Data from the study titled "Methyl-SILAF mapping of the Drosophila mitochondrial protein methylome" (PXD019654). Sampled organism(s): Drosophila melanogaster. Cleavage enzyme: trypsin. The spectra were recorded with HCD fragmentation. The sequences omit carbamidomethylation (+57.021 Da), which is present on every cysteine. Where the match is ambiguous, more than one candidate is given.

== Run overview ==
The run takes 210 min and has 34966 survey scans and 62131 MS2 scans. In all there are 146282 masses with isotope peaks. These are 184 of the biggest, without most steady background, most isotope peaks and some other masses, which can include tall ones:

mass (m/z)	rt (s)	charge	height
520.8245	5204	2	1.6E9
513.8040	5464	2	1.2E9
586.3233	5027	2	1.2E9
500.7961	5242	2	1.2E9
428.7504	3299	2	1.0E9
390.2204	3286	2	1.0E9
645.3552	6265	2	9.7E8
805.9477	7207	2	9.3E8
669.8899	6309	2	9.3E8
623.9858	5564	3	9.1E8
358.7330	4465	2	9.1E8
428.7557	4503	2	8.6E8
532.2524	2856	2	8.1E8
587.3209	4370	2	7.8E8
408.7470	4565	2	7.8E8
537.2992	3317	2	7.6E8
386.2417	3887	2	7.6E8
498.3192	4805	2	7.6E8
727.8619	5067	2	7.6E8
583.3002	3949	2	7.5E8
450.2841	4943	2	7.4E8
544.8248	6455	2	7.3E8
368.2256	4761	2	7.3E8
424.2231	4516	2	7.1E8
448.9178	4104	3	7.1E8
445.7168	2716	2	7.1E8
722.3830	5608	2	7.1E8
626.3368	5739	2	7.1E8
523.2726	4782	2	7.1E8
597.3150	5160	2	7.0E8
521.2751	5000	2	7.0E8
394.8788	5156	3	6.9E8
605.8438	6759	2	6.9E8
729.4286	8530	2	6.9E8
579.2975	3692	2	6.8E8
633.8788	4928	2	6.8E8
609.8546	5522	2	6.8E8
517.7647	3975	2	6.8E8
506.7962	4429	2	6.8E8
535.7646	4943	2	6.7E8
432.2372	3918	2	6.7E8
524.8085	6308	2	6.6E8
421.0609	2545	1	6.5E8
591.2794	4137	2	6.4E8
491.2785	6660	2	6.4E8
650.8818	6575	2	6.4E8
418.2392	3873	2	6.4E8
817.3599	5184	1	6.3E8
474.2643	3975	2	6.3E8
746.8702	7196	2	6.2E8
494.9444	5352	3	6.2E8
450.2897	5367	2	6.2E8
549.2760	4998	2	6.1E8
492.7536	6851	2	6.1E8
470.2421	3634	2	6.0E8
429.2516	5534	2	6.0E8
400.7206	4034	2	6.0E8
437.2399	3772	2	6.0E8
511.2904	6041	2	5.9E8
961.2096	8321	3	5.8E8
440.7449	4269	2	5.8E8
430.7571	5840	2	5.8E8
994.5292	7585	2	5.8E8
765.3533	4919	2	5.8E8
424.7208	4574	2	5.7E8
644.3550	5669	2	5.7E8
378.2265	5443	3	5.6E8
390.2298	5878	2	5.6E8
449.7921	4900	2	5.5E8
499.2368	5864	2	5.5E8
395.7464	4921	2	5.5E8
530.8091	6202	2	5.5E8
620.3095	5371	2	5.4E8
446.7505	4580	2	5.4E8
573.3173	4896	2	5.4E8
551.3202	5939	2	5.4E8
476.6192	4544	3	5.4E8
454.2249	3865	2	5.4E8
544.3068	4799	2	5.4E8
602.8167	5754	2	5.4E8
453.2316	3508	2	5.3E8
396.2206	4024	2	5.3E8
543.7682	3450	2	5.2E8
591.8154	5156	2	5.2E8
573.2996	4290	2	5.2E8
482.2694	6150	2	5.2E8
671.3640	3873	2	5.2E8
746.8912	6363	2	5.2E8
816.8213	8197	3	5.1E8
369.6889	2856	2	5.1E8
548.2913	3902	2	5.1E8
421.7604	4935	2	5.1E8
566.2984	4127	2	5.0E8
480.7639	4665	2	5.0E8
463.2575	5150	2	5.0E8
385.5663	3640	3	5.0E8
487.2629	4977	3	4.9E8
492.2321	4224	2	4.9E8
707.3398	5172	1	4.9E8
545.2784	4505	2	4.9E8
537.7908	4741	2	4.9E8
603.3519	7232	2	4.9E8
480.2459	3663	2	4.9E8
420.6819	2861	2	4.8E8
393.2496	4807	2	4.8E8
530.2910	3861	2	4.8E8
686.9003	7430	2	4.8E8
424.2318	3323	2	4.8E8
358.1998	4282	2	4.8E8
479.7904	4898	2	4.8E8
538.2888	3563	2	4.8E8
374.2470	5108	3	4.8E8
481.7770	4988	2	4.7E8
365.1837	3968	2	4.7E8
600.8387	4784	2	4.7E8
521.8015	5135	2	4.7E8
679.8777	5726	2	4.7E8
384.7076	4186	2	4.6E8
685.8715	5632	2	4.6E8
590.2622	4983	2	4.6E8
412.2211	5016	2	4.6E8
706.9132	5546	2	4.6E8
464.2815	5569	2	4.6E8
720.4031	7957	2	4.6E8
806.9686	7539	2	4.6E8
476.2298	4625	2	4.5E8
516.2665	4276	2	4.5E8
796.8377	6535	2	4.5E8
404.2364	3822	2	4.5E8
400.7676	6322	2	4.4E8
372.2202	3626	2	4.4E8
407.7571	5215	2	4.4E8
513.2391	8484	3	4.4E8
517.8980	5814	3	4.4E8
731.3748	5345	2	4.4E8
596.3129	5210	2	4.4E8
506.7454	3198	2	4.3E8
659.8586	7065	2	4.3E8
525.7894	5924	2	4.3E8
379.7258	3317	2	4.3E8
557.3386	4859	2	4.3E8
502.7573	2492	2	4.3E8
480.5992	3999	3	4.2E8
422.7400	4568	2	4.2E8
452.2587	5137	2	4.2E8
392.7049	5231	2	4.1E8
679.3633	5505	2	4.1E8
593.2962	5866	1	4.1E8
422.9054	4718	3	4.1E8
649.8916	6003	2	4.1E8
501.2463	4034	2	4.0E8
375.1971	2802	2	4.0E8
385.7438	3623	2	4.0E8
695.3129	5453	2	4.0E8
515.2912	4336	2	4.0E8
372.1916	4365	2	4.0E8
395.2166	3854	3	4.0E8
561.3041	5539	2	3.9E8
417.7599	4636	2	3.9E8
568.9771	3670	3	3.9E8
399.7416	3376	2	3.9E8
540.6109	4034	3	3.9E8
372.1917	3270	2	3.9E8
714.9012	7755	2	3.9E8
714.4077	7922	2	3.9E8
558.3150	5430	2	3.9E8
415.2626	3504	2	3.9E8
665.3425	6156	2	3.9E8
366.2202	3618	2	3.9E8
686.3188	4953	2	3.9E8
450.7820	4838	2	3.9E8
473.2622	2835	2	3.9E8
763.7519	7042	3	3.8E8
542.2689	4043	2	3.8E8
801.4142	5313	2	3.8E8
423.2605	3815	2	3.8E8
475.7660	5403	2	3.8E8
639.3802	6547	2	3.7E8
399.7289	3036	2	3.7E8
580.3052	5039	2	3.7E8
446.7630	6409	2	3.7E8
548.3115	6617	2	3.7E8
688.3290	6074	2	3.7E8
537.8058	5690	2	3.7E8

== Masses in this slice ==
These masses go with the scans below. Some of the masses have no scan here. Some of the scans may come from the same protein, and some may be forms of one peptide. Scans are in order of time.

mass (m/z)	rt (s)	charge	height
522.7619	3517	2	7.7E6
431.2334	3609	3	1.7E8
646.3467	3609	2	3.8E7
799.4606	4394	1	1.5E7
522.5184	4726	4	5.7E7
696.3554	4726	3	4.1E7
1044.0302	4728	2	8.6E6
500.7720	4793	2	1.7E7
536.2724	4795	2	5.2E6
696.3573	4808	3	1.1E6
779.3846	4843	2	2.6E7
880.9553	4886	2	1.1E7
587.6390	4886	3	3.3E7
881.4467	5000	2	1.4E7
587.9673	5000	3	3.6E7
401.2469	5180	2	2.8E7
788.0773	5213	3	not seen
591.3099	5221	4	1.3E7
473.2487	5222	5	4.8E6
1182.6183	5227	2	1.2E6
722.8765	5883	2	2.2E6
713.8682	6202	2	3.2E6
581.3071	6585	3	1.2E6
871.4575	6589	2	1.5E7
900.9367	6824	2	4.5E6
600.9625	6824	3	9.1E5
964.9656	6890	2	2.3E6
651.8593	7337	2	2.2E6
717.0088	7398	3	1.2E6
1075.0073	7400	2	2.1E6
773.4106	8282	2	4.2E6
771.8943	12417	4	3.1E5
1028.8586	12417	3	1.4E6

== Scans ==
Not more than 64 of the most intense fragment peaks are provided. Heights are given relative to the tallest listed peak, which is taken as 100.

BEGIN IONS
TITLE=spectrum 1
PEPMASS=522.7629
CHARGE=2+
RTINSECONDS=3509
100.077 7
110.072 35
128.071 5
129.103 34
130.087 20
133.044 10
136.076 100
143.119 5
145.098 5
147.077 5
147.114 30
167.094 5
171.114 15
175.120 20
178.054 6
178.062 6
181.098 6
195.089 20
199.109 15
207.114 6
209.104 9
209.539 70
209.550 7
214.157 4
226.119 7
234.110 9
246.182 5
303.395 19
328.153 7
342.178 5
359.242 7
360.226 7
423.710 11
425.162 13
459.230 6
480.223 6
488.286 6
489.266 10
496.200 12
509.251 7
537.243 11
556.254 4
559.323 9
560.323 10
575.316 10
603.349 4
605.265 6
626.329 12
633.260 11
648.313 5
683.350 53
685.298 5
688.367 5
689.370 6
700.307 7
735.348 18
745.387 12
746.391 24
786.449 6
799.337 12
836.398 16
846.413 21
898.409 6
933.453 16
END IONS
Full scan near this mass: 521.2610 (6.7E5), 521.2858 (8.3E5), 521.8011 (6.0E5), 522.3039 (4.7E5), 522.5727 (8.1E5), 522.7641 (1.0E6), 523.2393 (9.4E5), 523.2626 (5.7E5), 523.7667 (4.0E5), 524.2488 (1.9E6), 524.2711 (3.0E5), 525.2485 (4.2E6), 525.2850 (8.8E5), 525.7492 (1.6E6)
Peak annotations: 136.076 (imm Y), 683.350 (y6+), 110.072 (imm H), 129.103 (y1-H2O+), 147.114 (y1+), 846.413 (y7+), 195.089 (int(GH)), 130.087 (y1-NH3+), 199.109 (b2+), 171.114 (a2+), 626.329 (y5+), 799.337 (b7+), 423.710 (y7++), 489.266 (y4+), 100.077 (a1+), 360.226 (y3+), 181.098 (b2-H2O+), 459.230 (y8++), 898.409 (b8+), 480.223 (int(HENV)), 167.094 (int(GH-CO)), 342.178 (y6++), 128.071 (b1+), 246.182 (y2+), 685.298 (b6+), 556.254 (b5+)
Shortlist:
* (+27.99)-VAYGHENVK (85%)
From: Voltage-dependent anion-selective channel (porin, Q94920)

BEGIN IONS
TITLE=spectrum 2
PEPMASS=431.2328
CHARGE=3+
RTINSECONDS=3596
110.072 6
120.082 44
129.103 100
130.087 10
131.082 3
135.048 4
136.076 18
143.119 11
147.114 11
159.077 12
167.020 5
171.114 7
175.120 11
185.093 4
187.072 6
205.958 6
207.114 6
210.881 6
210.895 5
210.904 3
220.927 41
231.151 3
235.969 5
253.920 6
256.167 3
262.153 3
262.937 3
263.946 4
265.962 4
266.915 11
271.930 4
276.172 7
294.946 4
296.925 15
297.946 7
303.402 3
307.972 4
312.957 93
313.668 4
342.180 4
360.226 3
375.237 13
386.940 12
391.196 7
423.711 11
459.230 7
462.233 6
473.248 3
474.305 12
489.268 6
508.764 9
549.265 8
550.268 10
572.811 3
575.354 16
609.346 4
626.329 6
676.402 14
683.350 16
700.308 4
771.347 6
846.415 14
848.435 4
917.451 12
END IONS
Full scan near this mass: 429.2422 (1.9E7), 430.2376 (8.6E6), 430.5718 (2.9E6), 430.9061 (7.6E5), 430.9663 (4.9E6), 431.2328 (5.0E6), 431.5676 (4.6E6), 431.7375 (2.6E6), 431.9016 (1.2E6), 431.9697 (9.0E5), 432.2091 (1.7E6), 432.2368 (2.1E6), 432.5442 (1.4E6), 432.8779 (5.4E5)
Compared with scan 1, the neutral mass is about 247.17 Da heavier. The peaks in common include scan 1's y3+, y4+, y5+, y6+, y6++, y7+, y7++ and y8++. Shifted by that mass: that scan's b1+ to 375.237 (b3+ here).
Peak annotations: 129.103 (y1-H2O+), 120.082 (imm F), 136.076 (imm Y), 683.350 (y6+), 846.415 (y7+), 375.237 (b3+), 917.451 (y8+), 147.114 (y1+), 423.711 (y7++), 130.087 (y1-NH3+), 508.764 (y9++), 276.172 (b2+), 459.230 (y8++), 110.072 (imm H), 489.268 (y4+), 626.329 (y5+), 313.668 (y5++), 342.180 (y6++), 609.346 (b5+), 360.226 (y3+), 572.811 (y10++)
Shortlist:
* FKVAYGHENVK (99%)
From: Voltage-dependent anion-selective channel (porin, Q94920)

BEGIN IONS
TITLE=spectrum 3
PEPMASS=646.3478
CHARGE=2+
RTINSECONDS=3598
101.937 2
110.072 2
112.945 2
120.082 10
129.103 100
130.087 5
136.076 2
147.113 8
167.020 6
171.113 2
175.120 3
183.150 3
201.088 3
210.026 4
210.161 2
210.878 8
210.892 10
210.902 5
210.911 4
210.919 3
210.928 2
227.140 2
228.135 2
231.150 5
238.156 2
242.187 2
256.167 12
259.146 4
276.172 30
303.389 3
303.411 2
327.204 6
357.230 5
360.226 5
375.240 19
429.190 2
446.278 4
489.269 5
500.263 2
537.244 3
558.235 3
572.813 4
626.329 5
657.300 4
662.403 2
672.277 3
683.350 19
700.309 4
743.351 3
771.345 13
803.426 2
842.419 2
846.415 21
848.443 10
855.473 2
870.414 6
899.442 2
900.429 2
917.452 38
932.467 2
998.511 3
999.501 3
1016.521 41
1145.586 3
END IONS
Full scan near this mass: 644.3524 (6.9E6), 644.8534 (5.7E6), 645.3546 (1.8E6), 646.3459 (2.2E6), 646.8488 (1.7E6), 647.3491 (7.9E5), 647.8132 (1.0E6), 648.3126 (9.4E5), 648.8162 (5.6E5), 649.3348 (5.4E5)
Same neutral mass as scan 2, in a different charge state and at about the same time. Shared peaks include that scan's y1+, y3+, y4+, y5+, y6+, y7+, y8+ and y10++.
Peak annotations: 129.103 (y1-H2O+), 1016.521 (y9+), 917.452 (y8+), 276.172 (b2+), 846.415 (y7+), 683.350 (y6+), 375.240 (b3+), 120.082 (imm F), 147.113 (y1+), 360.226 (y3+), 489.269 (y4+), 626.329 (y5+), 130.087 (y1-NH3+), 357.230 (b3-H2O+), 572.813 (y10++), 446.278 (b4+), 259.146 (b2-NH3+), 998.511 (y9-H2O+), 999.501 (y9-NH3+), 1145.586 (b10+), 803.426 (b7+), 110.072 (imm H), 136.076 (imm Y), 171.113 (int(VA)), 899.442 (y8-H2O+), 900.429 (y8-NH3+), 932.467 (b8+), 429.190 (int(AYGH))
Shortlist:
* FKVAYGHENVK (99%)
From: Voltage-dependent anion-selective channel (porin, Q94920)

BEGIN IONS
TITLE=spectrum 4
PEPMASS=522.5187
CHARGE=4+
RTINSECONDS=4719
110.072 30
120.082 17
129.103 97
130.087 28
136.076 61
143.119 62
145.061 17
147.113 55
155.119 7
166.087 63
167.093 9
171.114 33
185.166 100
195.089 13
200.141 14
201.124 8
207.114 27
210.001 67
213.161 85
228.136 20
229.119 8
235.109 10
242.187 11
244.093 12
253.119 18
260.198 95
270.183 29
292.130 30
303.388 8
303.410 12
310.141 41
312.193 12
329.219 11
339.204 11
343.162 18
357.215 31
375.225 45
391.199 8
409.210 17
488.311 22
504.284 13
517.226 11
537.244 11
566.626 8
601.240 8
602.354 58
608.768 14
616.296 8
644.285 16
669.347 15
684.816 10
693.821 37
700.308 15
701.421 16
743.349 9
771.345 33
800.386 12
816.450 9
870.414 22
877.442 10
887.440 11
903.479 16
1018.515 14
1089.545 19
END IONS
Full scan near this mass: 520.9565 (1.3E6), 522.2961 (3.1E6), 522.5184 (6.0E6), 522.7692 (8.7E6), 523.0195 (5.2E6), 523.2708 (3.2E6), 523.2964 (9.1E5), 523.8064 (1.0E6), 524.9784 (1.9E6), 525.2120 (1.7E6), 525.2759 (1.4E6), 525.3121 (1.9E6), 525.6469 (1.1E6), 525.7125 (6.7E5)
Peak annotations: 129.103 (y1-H2O+), 260.198 (y2+), 143.119 (a2+), 136.076 (imm Y), 602.354 (y5+), 147.113 (y1+), 375.225 (y3+), 693.821 (b13++), 771.345 (b7+), 171.114 (b2+), 357.215 (y3-H2O+), 292.130 (int(AYG)), 110.072 (imm H), 130.087 (y1-NH3+), 207.114 (int(AY-CO)), 488.311 (y4+), 870.414 (b8+), 228.136 (int(NI)), 1089.545 (y10+), 343.162 (int(ENV)), 903.479 (y8+), 701.421 (y6+), 200.141 (int(KA)), 1018.515 (y9+), 195.089 (int(GH)), 244.093 (int(EN)), 242.187 (y2-H2O+), 235.109 (int(AY)), 684.816 (b13-H2O++), 877.442 (y16++), 167.093 (int(GH-CO)), 743.349 (b14++), 816.450 (y7+), 229.119 (int(ID)), 391.199 (b4+), 201.124 (int(ID-CO))
Shortlist:
* VAYGHENVKADSDVNIDLK (99%)
From: Voltage-dependent anion-selective channel (porin, Q94920)

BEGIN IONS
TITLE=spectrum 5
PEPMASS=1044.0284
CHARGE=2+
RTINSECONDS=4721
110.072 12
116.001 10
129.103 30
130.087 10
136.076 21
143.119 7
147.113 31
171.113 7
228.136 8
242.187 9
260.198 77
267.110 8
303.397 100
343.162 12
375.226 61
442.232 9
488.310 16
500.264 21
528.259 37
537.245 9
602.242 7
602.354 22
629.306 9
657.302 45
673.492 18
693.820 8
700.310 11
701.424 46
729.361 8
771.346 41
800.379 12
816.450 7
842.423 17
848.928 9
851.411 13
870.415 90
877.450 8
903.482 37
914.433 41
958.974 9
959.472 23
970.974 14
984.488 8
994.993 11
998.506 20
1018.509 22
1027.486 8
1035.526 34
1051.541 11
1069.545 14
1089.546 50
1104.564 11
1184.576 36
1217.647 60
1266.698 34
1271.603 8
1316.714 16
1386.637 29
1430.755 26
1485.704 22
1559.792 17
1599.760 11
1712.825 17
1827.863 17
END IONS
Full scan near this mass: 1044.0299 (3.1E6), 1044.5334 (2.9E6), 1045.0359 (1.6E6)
The same neutral mass as scan 4, in a different charge state and at about the same time. Recurring here: scan 4's y4+, y5+, y6+, y7+, y8+, y9+, y10+ and y16++.
Peak annotations: 870.415 (b8+), 260.198 (y2+), 375.226 (y3+), 1217.647 (y11+), 1089.546 (y10+), 701.424 (y6+), 657.302 (b6+), 771.346 (b7+), 914.433 (b17++), 903.482 (y8+), 528.259 (b5+), 1184.576 (b11+), 147.113 (y1+), 129.103 (y1-H2O+), 1386.637 (b13+), 1430.755 (y13+), 1485.704 (b14+), 602.354 (y5+), 1018.509 (y9+), 136.076 (imm Y), 500.264 (a5+), 998.506 (b9+), 1559.792 (y14+), 1712.825 (b16+), 842.423 (a8+), 1827.863 (b17+), 1316.714 (y12+), 488.310 (y4+), 970.974 (b18++), 1069.545 (b10+), 800.379 (b15++), 110.072 (imm H), 343.162 (int(ENV)), 1051.541 (b10-H2O+), 1599.760 (b15+), 130.087 (y1-NH3+), 442.232 (int(DVNI)), 242.187 (y2-H2O+), 848.928 (y15++), 629.306 (a6+), 958.974 (y17++), 693.820 (b13++), 228.136 (int(NI)), 877.450 (y16++), 1271.603 (b12+), 267.110 (int(HE)), 143.119 (a2+), 171.113 (b2+), 816.450 (y7+)
Shortlist:
* VAYGHENVKADSDVNIDLK (99%)
From: Voltage-dependent anion-selective channel (porin, Q94920)

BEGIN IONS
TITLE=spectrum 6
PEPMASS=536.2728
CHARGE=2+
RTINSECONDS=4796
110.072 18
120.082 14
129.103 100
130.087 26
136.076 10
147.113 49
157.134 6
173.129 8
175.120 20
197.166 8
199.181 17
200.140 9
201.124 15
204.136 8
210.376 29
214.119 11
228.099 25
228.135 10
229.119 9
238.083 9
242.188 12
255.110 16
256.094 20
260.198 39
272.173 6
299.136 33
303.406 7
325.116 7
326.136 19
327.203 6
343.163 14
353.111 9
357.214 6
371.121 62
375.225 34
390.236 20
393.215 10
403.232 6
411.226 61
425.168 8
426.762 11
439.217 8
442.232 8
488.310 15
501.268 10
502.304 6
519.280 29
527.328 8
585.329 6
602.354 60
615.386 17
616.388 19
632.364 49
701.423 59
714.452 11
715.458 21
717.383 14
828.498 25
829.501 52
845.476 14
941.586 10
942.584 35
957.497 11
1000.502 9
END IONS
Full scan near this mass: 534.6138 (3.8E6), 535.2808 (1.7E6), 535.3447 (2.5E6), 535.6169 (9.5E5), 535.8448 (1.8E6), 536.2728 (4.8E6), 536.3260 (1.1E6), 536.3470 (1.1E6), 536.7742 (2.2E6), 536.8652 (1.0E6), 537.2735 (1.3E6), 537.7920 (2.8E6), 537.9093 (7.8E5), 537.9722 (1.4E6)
Against scan 5, the neutral mass is about 1015.51 Da lighter. The peaks in common include that scan's y1+, y2+, y3+, y4+, y5+ and y6+. Shifted by that mass: that scan's b12+ to 256.094 (b3+ here), b13+ to 371.121 (b4+ here).
Peak annotations: 129.103 (y1-H2O+), 371.121 (b4+), 602.354 (y5+), 701.423 (y6+), 147.113 (y1+), 260.198 (y2+), 375.225 (y3+), 130.087 (y1-NH3+), 228.099 (a3+), 256.094 (b3+), 488.310 (y4+), 343.163 (int(NID)), 242.188 (y2-H2O+), 238.083 (b3-H2O+), 353.111 (b4-H2O+), 1000.502 (y9+), 442.232 (int(DVNI)), 327.203 (int(VNI)), 357.214 (y3-H2O+), 585.329 (y5-NH3+)
Shortlist:
* AD(-18.01)SDVNIDLK (65%)
* ADS(-18.01)DVNIDLK (15%)
* ADSD(-18.01)VNIDLK (10%)
Positional isomers that this scan does not fully resolve.
From: Voltage-dependent anion-selective channel (porin, Q94920)

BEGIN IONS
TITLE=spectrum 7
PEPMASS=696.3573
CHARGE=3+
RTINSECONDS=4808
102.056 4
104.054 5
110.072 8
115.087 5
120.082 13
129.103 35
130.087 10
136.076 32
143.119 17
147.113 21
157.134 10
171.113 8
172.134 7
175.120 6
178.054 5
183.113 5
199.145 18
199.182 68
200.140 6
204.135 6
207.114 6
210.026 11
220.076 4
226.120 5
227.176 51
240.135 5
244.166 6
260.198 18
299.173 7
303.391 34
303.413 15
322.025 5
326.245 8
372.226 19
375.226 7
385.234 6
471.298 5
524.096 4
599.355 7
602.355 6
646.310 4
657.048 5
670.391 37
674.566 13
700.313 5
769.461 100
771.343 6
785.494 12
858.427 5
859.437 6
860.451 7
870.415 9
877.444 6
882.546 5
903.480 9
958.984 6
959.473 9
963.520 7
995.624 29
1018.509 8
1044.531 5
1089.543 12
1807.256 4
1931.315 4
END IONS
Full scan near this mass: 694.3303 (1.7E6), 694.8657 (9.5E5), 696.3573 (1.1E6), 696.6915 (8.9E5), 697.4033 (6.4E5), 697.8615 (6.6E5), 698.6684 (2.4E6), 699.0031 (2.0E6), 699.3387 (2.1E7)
Same neutral mass as scan 4, at another charge. The peaks in common include that scan's y1+, y2+, y3+, y5+, y8+, y9+, y10+ and y16++.
Peak annotations: 129.103 (y1-H2O+), 136.076 (imm Y), 147.113 (y1+), 260.198 (y2+), 143.119 (a2+), 1089.543 (y10+), 130.087 (y1-NH3+), 870.415 (b8+), 903.480 (y8+), 171.113 (b2+), 1018.509 (y9+), 110.072 (imm H), 375.226 (y3+), 771.343 (b7+), 958.984 (y17++), 877.444 (y16++), 602.355 (y5+), 102.056 (imm E)
Shortlist:
* VAYGHENVKADSDVNIDLK (99%)
From: Voltage-dependent anion-selective channel (porin, Q94920)

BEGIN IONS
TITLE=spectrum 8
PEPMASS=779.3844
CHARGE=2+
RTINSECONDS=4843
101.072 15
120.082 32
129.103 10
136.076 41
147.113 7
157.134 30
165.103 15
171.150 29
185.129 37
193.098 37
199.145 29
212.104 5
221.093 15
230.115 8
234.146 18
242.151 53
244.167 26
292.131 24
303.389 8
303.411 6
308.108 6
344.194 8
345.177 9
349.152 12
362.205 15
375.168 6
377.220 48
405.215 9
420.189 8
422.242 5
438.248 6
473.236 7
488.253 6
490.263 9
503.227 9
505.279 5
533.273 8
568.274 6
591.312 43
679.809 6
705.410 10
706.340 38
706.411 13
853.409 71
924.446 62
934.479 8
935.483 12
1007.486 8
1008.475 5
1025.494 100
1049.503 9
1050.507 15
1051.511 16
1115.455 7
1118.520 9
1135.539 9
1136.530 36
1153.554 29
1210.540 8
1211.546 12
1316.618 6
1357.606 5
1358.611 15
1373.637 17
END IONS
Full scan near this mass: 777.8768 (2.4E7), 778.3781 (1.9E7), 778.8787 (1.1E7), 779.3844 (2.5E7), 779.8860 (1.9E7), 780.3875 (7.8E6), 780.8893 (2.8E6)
Peak annotations: 1025.494 (y9+), 853.409 (y7+), 924.446 (y8+), 242.151 (b3+), 377.220 (a4+), 591.312 (y5+), 136.076 (imm Y), 706.340 (y6+), 185.129 (b2+), 193.098 (int(GY-CO)), 1136.530 (y10-NH3+), 120.082 (imm F), 157.134 (a2+), 1153.554 (y10+), 292.131 (int(YQ)), 234.146 (y2+), 1373.637 (y12+), 362.205 (y3+), 221.093 (int(GY)), 101.072 (imm Q), 349.152 (int(GYQ)), 129.103 (y1-H2O+), 345.177 (y3-NH3+), 1135.539 (y10-H2O+), 405.215 (b4+), 490.263 (y4+), 344.194 (y3-H2O+), 420.189 (int(AGYQ)), 230.115 (int(QT)), 1007.486 (y9-H2O+), 533.273 (b5+), 473.236 (y4-NH3+), 147.113 (y1+), 1316.618 (y11+), 568.274 (y10-H2O++), 505.279 (a5+), 212.104 (int(QT-H2O)), 1008.475 (y9-NH3+)
Shortlist:
* LAGYQTAFDTQQSK (99%)
From: Voltage-dependent anion-selective channel (porin, Q94920)

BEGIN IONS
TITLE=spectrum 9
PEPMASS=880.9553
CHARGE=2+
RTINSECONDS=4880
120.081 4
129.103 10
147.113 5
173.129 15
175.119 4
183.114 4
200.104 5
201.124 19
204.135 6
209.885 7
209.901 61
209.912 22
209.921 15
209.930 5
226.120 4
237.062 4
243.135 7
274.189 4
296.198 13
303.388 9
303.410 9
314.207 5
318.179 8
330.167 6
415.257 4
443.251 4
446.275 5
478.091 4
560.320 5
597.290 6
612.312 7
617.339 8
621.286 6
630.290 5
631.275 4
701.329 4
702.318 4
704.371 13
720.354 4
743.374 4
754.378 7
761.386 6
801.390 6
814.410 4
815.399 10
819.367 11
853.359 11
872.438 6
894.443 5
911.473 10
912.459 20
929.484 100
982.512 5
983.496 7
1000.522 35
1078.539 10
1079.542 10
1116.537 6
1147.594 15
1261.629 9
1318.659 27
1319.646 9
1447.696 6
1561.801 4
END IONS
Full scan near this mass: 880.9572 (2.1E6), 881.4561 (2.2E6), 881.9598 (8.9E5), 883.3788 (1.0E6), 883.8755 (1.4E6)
Peak annotations: 929.484 (b9+), 1000.522 (y10+), 1318.659 (y13+), 912.459 (b9-NH3+), 201.124 (b2+), 173.129 (a2+), 1147.594 (y11+), 296.198 (b3-H2O+), 704.371 (y7+), 911.473 (b9-H2O+), 129.103 (y1-H2O+), 815.399 (b8-NH3+), 1261.629 (y12+), 617.339 (y6+), 318.179 (y3+), 612.312 (int(PQSGNK)), 983.496 (y10-NH3+), 243.135 (int(LE)), 330.167 (int(SLE)), 761.386 (b7+), 1447.696 (y14+), 204.135 (y2+), 872.438 (prec-NH3++), 597.290 (b6-NH3+), 314.207 (b3+), 147.113 (y1+), 446.275 (y4+), 560.320 (y5+), 982.512 (y10-H2O+), 120.081 (imm F), 443.251 (b4+), 415.257 (a4+), 226.120 (int(PQ)), 814.410 (b8-H2O+), 183.114 (b2-H2O+), 743.374 (b7-H2O+)
Shortlist:
* LSLEGNFAPQSGNKNGK (99%)
From: Voltage-dependent anion-selective channel (porin, Q94920)

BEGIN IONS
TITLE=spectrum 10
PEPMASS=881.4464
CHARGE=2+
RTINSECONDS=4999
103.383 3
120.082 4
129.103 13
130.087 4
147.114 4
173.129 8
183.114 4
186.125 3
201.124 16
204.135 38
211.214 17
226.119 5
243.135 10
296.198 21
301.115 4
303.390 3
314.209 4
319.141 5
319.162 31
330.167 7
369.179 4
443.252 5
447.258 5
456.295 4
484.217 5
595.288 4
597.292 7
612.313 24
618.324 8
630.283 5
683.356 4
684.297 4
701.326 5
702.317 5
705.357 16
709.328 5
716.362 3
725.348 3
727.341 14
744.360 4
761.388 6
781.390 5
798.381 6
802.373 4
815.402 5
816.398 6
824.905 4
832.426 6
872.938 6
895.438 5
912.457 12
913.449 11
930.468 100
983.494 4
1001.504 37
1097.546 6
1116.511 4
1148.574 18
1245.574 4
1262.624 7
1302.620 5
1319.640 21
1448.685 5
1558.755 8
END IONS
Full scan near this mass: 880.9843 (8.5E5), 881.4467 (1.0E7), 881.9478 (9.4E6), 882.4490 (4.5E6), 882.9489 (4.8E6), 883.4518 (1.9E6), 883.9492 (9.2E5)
Against scan 9, this peptide measures about 0.98 Da heavier. Recurring here: that scan's b2+, b3+, b4+, b7+, y1+ and y2+. Shifted by that mass: scan 9's y3+ to 319.162, y4+ to 447.258, y6+ to 618.324, y7+ to 705.357, y10+ to 1001.504.
Peak annotations: 930.468 (y9+), 204.135 (y2+), 1001.504 (y10+), 319.162 (y3+), 612.313 (int(PQSGNK)), 296.198 (b3-H2O+), 1319.640 (y13+), 1148.574 (y11+), 201.124 (b2+), 705.357 (y7+), 129.103 (y1-H2O+), 912.457 (b9-NH3+), 913.449 (y9-NH3+), 243.135 (int(LE)), 1558.755 (b15+), 173.129 (a2+), 618.324 (y6+), 1262.624 (y12+), 330.167 (int(SLE)), 597.292 (b6-NH3+), 761.388 (b7+), 872.938 (prec-NH3++), 832.426 (b8+), 484.217 (int(PQSGN)), 815.402 (b8-NH3+), 447.258 (y4+), 443.252 (b4+), 1302.620 (y13-NH3+), 319.141 (int(GNF)), 1448.685 (y14+), 781.390 (y15++), 226.119 (int(PQ)), 744.360 (b7-NH3+), 183.114 (b2-H2O+), 301.115 (int(EGN)), 147.114 (y1+), 983.494 (y10-H2O+), 120.082 (imm F), 314.209 (b3+), 824.905 (y16++), 130.087 (y1-NH3+), 186.125 (y2-H2O+)
Shortlist:
* LSLEGNFAPQSGNKN(+0.98)GK (99%)
From: Voltage-dependent anion-selective channel (porin, Q94920)

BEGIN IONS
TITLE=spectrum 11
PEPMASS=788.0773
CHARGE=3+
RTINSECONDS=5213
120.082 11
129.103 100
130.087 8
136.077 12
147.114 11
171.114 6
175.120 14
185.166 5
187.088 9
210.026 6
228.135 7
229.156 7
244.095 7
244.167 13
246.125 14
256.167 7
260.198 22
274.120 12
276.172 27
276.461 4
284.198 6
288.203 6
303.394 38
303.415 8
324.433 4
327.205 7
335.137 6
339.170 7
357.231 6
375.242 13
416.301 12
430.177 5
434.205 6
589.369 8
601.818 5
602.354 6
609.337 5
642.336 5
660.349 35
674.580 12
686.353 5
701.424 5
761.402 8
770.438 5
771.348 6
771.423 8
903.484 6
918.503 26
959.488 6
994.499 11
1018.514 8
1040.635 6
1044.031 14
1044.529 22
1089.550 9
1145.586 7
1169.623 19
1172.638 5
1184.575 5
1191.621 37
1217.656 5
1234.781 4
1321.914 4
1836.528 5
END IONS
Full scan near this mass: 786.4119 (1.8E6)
Against scan 7, this peptide measures about 275.16 Da heavier. The peaks in common include that scan's y1+, y2+, y5+, y8+, y9+ and y10+. Moved by the same mass: that scan's b8+ to 1145.586 (b10+ here).
Peak annotations: 129.103 (y1-H2O+), 276.172 (b2+), 260.198 (y2+), 1044.529 (y19++ isotope), 1044.031 (y19++), 375.242 (b3+), 136.077 (imm Y), 120.082 (imm F), 147.114 (y1+), 994.499 (b18++), 1089.550 (y10+), 130.087 (y1-NH3+), 1018.514 (y9+), 327.205 (int(VNI)), 1145.586 (b10+), 602.354 (y5+), 357.231 (b3-H2O+), 903.484 (y8+), 701.424 (y6+), 1217.656 (y11+), 609.337 (b5+)
Shortlist:
* FKVAYGHENVKADSDVNIDLK (99%)
From: Voltage-dependent anion-selective channel (porin, Q94920)

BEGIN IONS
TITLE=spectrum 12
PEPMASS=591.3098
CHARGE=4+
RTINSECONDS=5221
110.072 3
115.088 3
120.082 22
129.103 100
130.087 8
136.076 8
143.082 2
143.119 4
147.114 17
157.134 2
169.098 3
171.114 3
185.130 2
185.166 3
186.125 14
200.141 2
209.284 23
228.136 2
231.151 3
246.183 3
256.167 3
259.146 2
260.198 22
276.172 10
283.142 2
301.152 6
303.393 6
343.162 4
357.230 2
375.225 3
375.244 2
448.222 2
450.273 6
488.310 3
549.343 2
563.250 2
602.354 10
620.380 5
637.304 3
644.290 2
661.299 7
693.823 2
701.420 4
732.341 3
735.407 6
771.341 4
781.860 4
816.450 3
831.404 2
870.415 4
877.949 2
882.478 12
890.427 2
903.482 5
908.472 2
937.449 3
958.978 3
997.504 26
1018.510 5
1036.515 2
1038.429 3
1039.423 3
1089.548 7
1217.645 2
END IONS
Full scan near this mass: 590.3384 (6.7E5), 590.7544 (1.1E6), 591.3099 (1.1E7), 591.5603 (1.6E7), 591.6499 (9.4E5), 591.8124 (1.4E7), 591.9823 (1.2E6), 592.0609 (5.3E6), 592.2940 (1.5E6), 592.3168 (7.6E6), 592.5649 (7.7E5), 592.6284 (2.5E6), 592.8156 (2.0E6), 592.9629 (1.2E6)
The same neutral mass as scan 11, at another charge and at about the same time. Recurring here: scan 11's y1+, y2+, y5+, y6+, y8+, y9+, y10+ and y11+.
Peak annotations: 129.103 (y1-H2O+), 120.082 (imm F), 260.198 (y2+), 147.114 (y1+), 276.172 (b2+), 602.354 (y5+), 130.087 (y1-NH3+), 136.076 (imm Y), 1089.548 (y10+), 903.482 (y8+), 1018.510 (y9+), 701.420 (y6+), 343.162 (int(ENV)), 375.225 (y3+), 110.072 (imm H), 488.310 (y4+), 816.450 (y7+), 958.978 (y17++), 831.404 (b15++), 375.244 (b3+), 1217.645 (y11+), 357.230 (b3-H2O+), 259.146 (b2-NH3+)
Shortlist:
* FKVAYGHENVKADSDVNIDLK (99%)
From: Voltage-dependent anion-selective channel (porin, Q94920)

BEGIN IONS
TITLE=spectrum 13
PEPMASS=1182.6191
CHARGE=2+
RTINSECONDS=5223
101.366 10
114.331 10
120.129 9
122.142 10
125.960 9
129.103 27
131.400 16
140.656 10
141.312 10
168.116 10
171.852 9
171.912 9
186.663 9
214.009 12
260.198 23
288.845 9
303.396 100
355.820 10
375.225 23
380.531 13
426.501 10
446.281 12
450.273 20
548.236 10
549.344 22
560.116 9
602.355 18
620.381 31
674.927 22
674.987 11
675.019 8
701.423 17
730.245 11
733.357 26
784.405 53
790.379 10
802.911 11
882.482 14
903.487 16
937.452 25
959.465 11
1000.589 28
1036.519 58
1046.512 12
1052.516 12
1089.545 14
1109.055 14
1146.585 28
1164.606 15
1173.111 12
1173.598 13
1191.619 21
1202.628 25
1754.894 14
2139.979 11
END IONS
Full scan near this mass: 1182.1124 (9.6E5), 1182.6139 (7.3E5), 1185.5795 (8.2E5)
Peak annotations: 129.103 (y1-H2O+), 260.198 (y2+), 375.225 (y3+), 602.355 (y5+), 701.423 (y6+), 903.487 (y8+), 1089.545 (y10+), 1046.512 (b9+), 1173.111 (prec-NH3++), 446.281 (b4+)
Shortlist:
* FKVAYGHENVKADSDVNIDLK via the M+2 peak (75%)
* FKVAYGHEN(+0.98)VKADSDVNIDLK via the M+1 peak (15%)
The 1 Da shift has two readings: isotope or deamidation.
From: Voltage-dependent anion-selective channel (porin, Q94920)

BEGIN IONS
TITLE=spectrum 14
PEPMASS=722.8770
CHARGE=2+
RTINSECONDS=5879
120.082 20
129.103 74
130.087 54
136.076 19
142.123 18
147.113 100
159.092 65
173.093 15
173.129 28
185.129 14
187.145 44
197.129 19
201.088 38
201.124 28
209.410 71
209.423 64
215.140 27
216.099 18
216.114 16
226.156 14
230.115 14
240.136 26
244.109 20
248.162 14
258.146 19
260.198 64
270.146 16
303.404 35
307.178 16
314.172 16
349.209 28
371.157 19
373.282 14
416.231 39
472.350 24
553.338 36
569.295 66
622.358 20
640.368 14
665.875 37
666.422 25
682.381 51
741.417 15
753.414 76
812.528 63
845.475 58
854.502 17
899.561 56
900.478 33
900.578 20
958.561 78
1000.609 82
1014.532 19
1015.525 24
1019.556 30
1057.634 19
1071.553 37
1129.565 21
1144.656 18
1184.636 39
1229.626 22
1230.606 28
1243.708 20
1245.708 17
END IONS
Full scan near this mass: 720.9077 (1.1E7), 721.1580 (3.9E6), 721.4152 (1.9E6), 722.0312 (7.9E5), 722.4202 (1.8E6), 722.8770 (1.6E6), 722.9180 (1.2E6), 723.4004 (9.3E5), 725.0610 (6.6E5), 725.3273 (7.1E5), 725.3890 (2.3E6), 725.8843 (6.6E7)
Peak annotations: 147.113 (y1+), 753.414 (y7+), 129.103 (y1-H2O+), 569.295 (y5+), 130.087 (y1-NH3+), 682.381 (y6+), 187.145 (a2+), 349.209 (y3+), 1230.606 (y11+), 215.140 (b2+), 1129.565 (y10+), 120.082 (imm F), 197.129 (b2-H2O+), 1014.532 (y9+), 136.076 (imm Y), 248.162 (y2+)
Shortlist:
* LTTN(+0.98)NFALGYTTK (80%)
* LTTNN(+0.98)FALGYTTK (15%)
Positional isomers that this scan does not fully resolve.
From: Voltage-dependent anion-selective channel (porin, Q94920)

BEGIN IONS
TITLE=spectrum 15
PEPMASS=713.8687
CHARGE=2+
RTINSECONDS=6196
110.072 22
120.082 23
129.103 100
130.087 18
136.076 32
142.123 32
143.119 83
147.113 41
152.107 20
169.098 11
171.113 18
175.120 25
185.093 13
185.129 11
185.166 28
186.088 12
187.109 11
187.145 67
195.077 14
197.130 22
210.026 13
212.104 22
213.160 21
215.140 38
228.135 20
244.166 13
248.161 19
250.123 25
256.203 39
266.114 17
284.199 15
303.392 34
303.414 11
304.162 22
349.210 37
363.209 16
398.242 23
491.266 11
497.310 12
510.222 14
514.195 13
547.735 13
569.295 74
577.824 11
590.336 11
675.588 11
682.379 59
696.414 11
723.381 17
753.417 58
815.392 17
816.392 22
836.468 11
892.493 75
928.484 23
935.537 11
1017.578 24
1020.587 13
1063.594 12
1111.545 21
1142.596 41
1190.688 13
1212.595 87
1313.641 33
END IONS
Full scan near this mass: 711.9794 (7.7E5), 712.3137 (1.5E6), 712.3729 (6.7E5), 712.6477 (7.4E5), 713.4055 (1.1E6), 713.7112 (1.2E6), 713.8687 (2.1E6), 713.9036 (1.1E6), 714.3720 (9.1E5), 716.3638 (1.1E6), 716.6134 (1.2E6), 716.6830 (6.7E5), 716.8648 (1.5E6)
Peak annotations: 129.103 (y1-H2O+), 1212.595 (y11+), 569.295 (y5+), 187.145 (a2+), 682.379 (y6+), 753.417 (y7+), 147.113 (y1+), 215.140 (b2+), 349.210 (y3+), 1313.641 (y12+), 136.076 (imm Y), 120.082 (imm F), 197.130 (b2-H2O+), 1111.545 (y10+), 248.161 (y2+), 130.087 (y1-NH3+), 510.222 (b5-NH3+)
Shortlist:
* LTTN(-17.03)NFALGYTTK (35%)
* LTTNN(-17.03)FALGYTTK (35%)
Positional isomers that this scan does not fully resolve.
From: Voltage-dependent anion-selective channel (porin, Q94920), if the peptide is right

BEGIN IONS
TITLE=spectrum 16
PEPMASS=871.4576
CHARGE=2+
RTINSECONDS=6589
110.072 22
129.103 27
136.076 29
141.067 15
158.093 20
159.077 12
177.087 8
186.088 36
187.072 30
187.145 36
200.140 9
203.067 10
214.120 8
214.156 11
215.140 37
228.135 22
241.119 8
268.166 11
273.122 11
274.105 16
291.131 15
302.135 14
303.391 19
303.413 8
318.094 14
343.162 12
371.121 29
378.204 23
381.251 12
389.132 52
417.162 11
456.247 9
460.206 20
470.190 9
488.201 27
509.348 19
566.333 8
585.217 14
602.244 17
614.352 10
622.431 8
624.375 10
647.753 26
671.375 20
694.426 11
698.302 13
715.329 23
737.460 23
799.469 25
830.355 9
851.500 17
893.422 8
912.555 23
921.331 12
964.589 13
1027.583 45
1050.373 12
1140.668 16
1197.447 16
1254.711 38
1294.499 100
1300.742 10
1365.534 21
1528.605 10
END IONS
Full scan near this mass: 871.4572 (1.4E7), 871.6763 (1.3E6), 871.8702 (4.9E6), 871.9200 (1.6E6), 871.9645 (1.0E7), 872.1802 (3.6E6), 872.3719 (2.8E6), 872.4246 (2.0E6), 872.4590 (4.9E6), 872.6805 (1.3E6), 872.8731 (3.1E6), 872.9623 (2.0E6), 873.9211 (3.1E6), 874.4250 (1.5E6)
Peak annotations: 389.132 (b4+), 1027.583 (y10+), 1254.711 (y12+), 187.072 (b2+), 371.121 (b4-H2O+), 488.201 (b5+), 799.469 (y8+), 715.329 (b7+), 912.555 (y9+), 460.206 (a5+), 671.375 (y7+), 602.244 (b6+), 1140.668 (y11+), 274.105 (b3+), 291.131 (y3+), 302.135 (int(SDV)), 585.217 (b6-NH3+), 318.094 (int(DSD)), 698.302 (b7-NH3+), 343.162 (int(NID)), 381.251 (int(GPLI)), 159.077 (a2+), 273.122 (y3-H2O+), 417.162 (int(DSDV)), 268.166 (int(GPL)), 614.352 (y6+), 470.190 (b5-H2O+), 456.247 (int(NIDL)), 830.355 (b8+), 177.087 (y2+)
Shortlist:
* ADSDVNIDLKGPLINAS (99%)
From: Voltage-dependent anion-selective channel (porin, Q94920)

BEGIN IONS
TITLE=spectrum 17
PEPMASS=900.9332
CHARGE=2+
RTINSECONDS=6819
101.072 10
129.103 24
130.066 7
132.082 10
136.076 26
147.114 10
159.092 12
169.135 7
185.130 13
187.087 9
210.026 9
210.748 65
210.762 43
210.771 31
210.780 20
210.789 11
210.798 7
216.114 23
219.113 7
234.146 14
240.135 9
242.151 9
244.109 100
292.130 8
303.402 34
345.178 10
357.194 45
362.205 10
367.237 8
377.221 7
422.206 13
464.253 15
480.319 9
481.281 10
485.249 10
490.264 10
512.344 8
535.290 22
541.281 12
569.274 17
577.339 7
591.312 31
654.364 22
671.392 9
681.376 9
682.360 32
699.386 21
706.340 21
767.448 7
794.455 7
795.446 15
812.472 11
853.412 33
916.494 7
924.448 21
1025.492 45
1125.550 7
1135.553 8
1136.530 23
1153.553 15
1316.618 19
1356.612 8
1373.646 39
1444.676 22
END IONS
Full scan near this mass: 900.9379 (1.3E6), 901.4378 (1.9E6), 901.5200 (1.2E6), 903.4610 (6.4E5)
Compared with scan 8, this peptide measures about 243.10 Da heavier. Shared peaks include scan 8's y5+, y6+, y7+, y8+, y9+, y10+, y11+ and y12+. Shifted by that mass: that scan's b3+ to 485.249 (b5+ here).
Peak annotations: 244.109 (b2+), 357.194 (b3+), 1025.492 (y9+), 1373.646 (y12+), 853.412 (y7+), 591.312 (y5+), 136.076 (imm Y), 129.103 (y1-H2O+), 216.114 (a2+), 1136.530 (y10-NH3+), 1444.676 (y13+), 924.448 (y8+), 706.340 (y6+), 1316.618 (y11+), 1153.553 (y10+), 234.146 (y2+), 185.130 (int(LA)), 159.092 (imm W), 147.114 (y1+), 101.072 (imm Q), 362.205 (y3+), 345.178 (y3-NH3+), 485.249 (b5+), 490.264 (y4+), 242.151 (int(LAG)), 1356.612 (y12-NH3+), 292.130 (int(YQ)), 1135.553 (y10-H2O+), 219.113 (int(AF))
Shortlist:
* GWLAGYQTAFDTQQSK (99%)
From: Voltage-dependent anion-selective channel (porin, Q94920)

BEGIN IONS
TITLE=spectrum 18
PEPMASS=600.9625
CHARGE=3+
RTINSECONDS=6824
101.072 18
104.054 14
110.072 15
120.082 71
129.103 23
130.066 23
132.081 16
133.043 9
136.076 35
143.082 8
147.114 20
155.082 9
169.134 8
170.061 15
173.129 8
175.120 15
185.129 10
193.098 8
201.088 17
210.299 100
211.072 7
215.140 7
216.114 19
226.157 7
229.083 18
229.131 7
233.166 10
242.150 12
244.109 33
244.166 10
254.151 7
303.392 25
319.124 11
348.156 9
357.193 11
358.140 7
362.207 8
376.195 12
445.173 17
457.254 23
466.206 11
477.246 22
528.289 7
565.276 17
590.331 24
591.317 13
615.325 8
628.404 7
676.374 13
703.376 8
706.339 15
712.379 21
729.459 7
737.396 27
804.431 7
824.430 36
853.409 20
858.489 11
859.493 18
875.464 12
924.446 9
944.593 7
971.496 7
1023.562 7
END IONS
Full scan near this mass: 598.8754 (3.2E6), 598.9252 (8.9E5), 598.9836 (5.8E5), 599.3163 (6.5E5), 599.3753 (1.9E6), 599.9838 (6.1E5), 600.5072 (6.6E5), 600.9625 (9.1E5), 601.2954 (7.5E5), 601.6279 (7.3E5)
Same neutral mass as scan 17, at another charge and at about the same time. The peaks in common include that scan's b2+, b3+, y1+, y3+, y5+, y6+, y7+ and y8+.
Peak annotations: 120.082 (imm F), 136.076 (imm Y), 244.109 (b2+), 129.103 (y1-H2O+), 147.114 (y1+), 853.409 (y7+), 216.114 (a2+), 101.072 (imm Q), 706.339 (y6+), 591.317 (y5+), 242.150 (int(LAG)), 357.193 (b3+), 924.446 (y8+), 362.207 (y3+)
Shortlist:
* GWLAGYQTAFDTQQSK (99%)
From: Voltage-dependent anion-selective channel (porin, Q94920)

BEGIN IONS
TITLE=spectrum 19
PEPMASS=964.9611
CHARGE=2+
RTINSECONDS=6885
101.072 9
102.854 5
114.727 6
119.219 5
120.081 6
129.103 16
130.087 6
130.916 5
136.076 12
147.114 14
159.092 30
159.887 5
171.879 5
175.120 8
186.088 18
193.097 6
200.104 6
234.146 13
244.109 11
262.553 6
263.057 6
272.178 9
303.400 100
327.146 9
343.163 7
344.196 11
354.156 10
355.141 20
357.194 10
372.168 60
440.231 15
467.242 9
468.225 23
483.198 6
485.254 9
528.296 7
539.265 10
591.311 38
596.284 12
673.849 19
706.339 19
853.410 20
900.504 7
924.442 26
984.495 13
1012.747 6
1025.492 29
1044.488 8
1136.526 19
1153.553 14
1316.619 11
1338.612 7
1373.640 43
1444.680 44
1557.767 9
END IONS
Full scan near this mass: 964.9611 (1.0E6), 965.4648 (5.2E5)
Compared with scan 18, the neutral mass is about 128.04 Da heavier. Shared peaks include that scan's y1+, y5+, y6+, y7+ and y8+.
Peak annotations: 372.168 (b3+), 1444.680 (y13+), 1373.640 (y12+), 591.311 (y5+), 159.092 (imm W), 1025.492 (y9+), 924.442 (y8+), 468.225 (b4-NH3+), 355.141 (b3-NH3+), 853.410 (y7+), 706.339 (y6+), 1136.526 (y10-NH3+), 186.088 (b2+), 129.103 (y1-H2O+), 1153.553 (y10+), 147.114 (y1+), 234.146 (y2+), 596.284 (b6-NH3+), 136.076 (imm Y), 244.109 (int(GW)), 344.196 (y3-H2O+), 1316.619 (y11+), 357.194 (int(GWL)), 539.265 (b5-NH3+), 354.156 (b3-H2O+), 101.072 (a1+), 1557.767 (y14+), 467.242 (b4-H2O+), 485.254 (b4+), 1338.612 (b12+), 130.087 (y1-NH3+), 120.081 (imm F)
Shortlist:
* QGWLAGYQTAFDTQQSK (99%)
From: Voltage-dependent anion-selective channel (porin, Q94920)

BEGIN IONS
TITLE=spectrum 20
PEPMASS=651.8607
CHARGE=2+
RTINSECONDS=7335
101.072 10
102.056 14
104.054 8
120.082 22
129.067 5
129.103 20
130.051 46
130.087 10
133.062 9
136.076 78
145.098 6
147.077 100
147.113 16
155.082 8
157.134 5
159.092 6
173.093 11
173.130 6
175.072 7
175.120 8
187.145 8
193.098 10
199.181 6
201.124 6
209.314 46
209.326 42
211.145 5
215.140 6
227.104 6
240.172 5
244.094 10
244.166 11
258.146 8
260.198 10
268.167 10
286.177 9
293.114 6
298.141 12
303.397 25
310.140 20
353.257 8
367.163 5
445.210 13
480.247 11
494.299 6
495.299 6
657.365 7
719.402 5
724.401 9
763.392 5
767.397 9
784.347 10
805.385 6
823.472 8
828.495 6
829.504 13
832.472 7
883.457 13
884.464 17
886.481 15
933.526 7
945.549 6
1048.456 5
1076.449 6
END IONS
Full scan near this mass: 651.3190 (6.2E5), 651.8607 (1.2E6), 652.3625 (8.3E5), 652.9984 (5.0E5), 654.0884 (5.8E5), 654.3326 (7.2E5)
Peak annotations: 147.077 (y1+), 136.076 (imm Y), 130.051 (y1-NH3+), 310.140 (y2+), 480.247 (y4+), 101.072 (imm Q), 268.167 (b3+), 724.401 (b8+), 155.082 (b2+), 258.146 (int(SAV)), 823.472 (b9+), 293.114 (y2-NH3+), 495.299 (b5+), 367.163 (y3+), 129.067 (y1-H2O+), 240.172 (a3+)
Shortlist:
* GPLINASAVLGYQ (99%)
From: Voltage-dependent anion-selective channel (porin, Q94920)

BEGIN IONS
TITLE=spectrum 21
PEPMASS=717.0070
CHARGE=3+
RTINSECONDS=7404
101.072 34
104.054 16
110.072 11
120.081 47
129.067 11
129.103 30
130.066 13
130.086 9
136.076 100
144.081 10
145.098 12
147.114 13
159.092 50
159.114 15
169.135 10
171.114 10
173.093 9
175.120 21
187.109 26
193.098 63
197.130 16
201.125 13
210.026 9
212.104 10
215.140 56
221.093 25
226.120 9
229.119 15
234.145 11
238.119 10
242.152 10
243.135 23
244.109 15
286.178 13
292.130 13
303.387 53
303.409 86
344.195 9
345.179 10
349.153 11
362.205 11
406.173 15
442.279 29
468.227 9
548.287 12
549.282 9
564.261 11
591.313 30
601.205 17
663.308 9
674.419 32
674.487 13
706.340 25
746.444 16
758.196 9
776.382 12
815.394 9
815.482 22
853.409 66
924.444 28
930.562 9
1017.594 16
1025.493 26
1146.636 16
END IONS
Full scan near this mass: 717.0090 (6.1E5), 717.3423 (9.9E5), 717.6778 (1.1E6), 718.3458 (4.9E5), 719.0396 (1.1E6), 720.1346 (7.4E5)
Against scan 19, this peptide measures about 220.09 Da heavier. Recurring here: that scan's y1+, y2+, y5+, y6+, y7+, y8+ and y9+. Shifted by that mass: that scan's b2+ to 406.173 (b4+ here).
Peak annotations: 136.076 (imm Y), 853.409 (y7+), 193.098 (a2+), 159.092 (imm W), 120.081 (imm F), 101.072 (imm Q), 129.103 (y1-H2O+), 591.313 (y5+), 924.444 (y8+), 1025.493 (y9+), 706.340 (y6+), 221.093 (b2+), 406.173 (b4+), 244.109 (int(GW)), 292.130 (int(YQ)), 147.114 (y1+), 776.382 (b7+), 362.205 (y3+), 234.145 (y2+), 129.067 (int(AG)), 349.153 (b3+), 345.179 (y3-NH3+), 242.152 (int(LAG)), 344.195 (y3-H2O+), 173.093 (y3-NH3++), 815.394 (b8-H2O+), 130.086 (y1-NH3+)
Shortlist:
* GYQGWLAGYQTAFDTQQSK (99%)
From: Voltage-dependent anion-selective channel (porin, Q94920)

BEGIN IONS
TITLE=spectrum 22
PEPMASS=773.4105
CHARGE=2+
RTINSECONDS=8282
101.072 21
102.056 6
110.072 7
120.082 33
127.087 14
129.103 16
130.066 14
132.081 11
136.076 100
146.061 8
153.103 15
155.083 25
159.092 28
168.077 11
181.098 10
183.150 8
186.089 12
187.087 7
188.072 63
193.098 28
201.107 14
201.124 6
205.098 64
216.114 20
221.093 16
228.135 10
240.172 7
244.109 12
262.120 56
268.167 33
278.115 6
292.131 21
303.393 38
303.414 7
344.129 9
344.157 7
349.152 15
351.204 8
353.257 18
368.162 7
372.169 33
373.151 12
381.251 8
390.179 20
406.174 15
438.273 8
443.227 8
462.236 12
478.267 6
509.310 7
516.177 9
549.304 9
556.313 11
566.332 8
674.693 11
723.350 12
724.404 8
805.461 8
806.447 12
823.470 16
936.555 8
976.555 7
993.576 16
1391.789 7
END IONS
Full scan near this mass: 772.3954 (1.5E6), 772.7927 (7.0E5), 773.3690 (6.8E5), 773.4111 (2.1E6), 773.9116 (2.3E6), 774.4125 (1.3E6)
Against scan 20, the neutral mass is about 243.10 Da heavier. Shared peaks include that scan's b2+, b3+, b8+ and b9+. Moved by the same mass: scan 20's y1+ to 390.179 (y3+ here), y4+ to 723.350 (y6+ here).
Peak annotations: 136.076 (imm Y), 205.098 (y1+), 262.120 (y2+), 268.167 (b3+), 372.169 (y3-H2O+), 159.092 (imm W), 193.098 (int(GY-CO)), 155.083 (b2+), 101.072 (imm Q), 292.131 (int(YQ)), 390.179 (y3+), 353.257 (a4+), 823.470 (b9+), 221.093 (int(GY)), 993.576 (b11+), 349.152 (int(GYQ)), 406.174 (int(GYQG)), 127.087 (a2+), 462.236 (int(LGYQ)), 723.350 (y6+), 373.151 (y3-NH3+), 186.089 (int(NA)), 806.447 (b9-NH3+), 244.109 (y2-H2O+), 228.135 (int(IN)), 549.304 (b6-NH3+), 438.273 (int(PLIN)), 724.404 (b8+), 566.332 (b6+), 936.555 (b10+), 381.251 (b4+), 805.461 (b9-H2O+), 187.087 (y1-H2O+), 509.310 (int(PLINA)), 240.172 (a3+), 344.157 (int(NASA)), 976.555 (b11-NH3+), 478.267 (b5-NH3+)
Shortlist:
* GPLINASAVLGYQGW (99%)
From: Voltage-dependent anion-selective channel (porin, Q94920)

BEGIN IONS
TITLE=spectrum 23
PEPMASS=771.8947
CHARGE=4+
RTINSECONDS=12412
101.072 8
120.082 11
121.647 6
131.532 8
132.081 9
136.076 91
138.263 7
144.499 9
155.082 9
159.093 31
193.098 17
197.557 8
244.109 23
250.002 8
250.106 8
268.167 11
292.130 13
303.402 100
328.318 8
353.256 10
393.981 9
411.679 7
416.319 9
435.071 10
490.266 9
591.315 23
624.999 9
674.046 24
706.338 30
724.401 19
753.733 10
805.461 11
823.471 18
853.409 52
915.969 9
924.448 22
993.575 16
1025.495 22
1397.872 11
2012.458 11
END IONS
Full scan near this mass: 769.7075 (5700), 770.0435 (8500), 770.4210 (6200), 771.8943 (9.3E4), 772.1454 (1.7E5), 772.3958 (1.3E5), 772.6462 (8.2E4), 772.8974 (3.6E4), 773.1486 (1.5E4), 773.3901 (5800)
Against scan 21, the neutral mass is about 935.55 Da heavier. The peaks in common include scan 21's y5+, y6+, y7+, y8+ and y9+.
Peak annotations: 136.076 (imm Y), 853.409 (y7+), 159.093 (imm W), 706.338 (y6+), 591.315 (y5+), 244.109 (int(GW)), 1025.495 (y9+), 924.448 (y8+), 724.401 (b8+), 823.471 (b9+), 993.575 (b11+), 292.130 (int(YQ)), 268.167 (b3+), 805.461 (b9-H2O+), 120.082 (imm F), 490.266 (y4+), 155.082 (b2+), 101.072 (imm Q)
Shortlist:
* GPLINASAVLGYQGWLAGYQTAFDTQQSK (90%)
From: Voltage-dependent anion-selective channel (porin, Q94920)

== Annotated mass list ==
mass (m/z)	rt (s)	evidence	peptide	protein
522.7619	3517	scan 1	(+27.99)-VAYGHENVK	porin
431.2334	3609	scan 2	FKVAYGHENVK	porin
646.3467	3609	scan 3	FKVAYGHENVK	porin
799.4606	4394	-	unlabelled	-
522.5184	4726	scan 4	VAYGHENVKADSDVNIDLK	porin
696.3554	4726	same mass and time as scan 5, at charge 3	VAYGHENVKADSDVNIDLK	porin
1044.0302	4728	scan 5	VAYGHENVKADSDVNIDLK	porin
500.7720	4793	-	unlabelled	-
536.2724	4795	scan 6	AD(-18.01)SDVNIDLK (site uncertain)	porin
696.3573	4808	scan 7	VAYGHENVKADSDVNIDLK	porin
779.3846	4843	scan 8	LAGYQTAFDTQQSK	porin
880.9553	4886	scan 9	LSLEGNFAPQSGNKNGK	porin
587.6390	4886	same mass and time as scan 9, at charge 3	LSLEGNFAPQSGNKNGK	porin
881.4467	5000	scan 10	LSLEGNFAPQSGNKN(+0.98)GK	porin
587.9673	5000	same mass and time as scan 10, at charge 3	LSLEGNFAPQSGNKN(+0.98)GK	porin
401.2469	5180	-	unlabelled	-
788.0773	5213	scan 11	FKVAYGHENVKADSDVNIDLK	porin
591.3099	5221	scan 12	FKVAYGHENVKADSDVNIDLK	porin
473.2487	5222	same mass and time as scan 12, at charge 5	FKVAYGHENVKADSDVNIDLK	porin
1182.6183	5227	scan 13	FKVAYGHENVKADSDVNIDLK via the M+2 peak (uncertain)	porin
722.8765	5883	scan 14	LTTN(+0.98)NFALGYTTK (site uncertain)	porin
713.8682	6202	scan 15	LTTN(-17.03)NFALGYTTK (only a guess)	porin, if the peptide is right
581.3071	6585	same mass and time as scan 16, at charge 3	ADSDVNIDLKGPLINAS	porin
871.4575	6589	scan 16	ADSDVNIDLKGPLINAS	porin
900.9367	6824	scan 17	GWLAGYQTAFDTQQSK	porin
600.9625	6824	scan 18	GWLAGYQTAFDTQQSK	porin
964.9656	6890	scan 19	QGWLAGYQTAFDTQQSK	porin
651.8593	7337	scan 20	GPLINASAVLGYQ	porin
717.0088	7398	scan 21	GYQGWLAGYQTAFDTQQSK	porin
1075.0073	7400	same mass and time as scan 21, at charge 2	GYQGWLAGYQTAFDTQQSK	porin
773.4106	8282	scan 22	GPLINASAVLGYQGW	porin
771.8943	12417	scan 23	GPLINASAVLGYQGWLAGYQTAFDTQQSK	porin
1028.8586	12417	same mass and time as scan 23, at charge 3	GPLINASAVLGYQGWLAGYQTAFDTQQSK	porin

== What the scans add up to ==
- Scans 1, 2, 3, 4, 5, 6, 7, 8, 9, 10, 11, 12, 13, 14, 16, 17, 18, 19, 20, 21, 22 and 23: 15 peptides of Voltage-dependent anion-selective channel (porin, Q94920). These scans cover residues 96-175 of its 282 residues. Scan 15 may belong here too.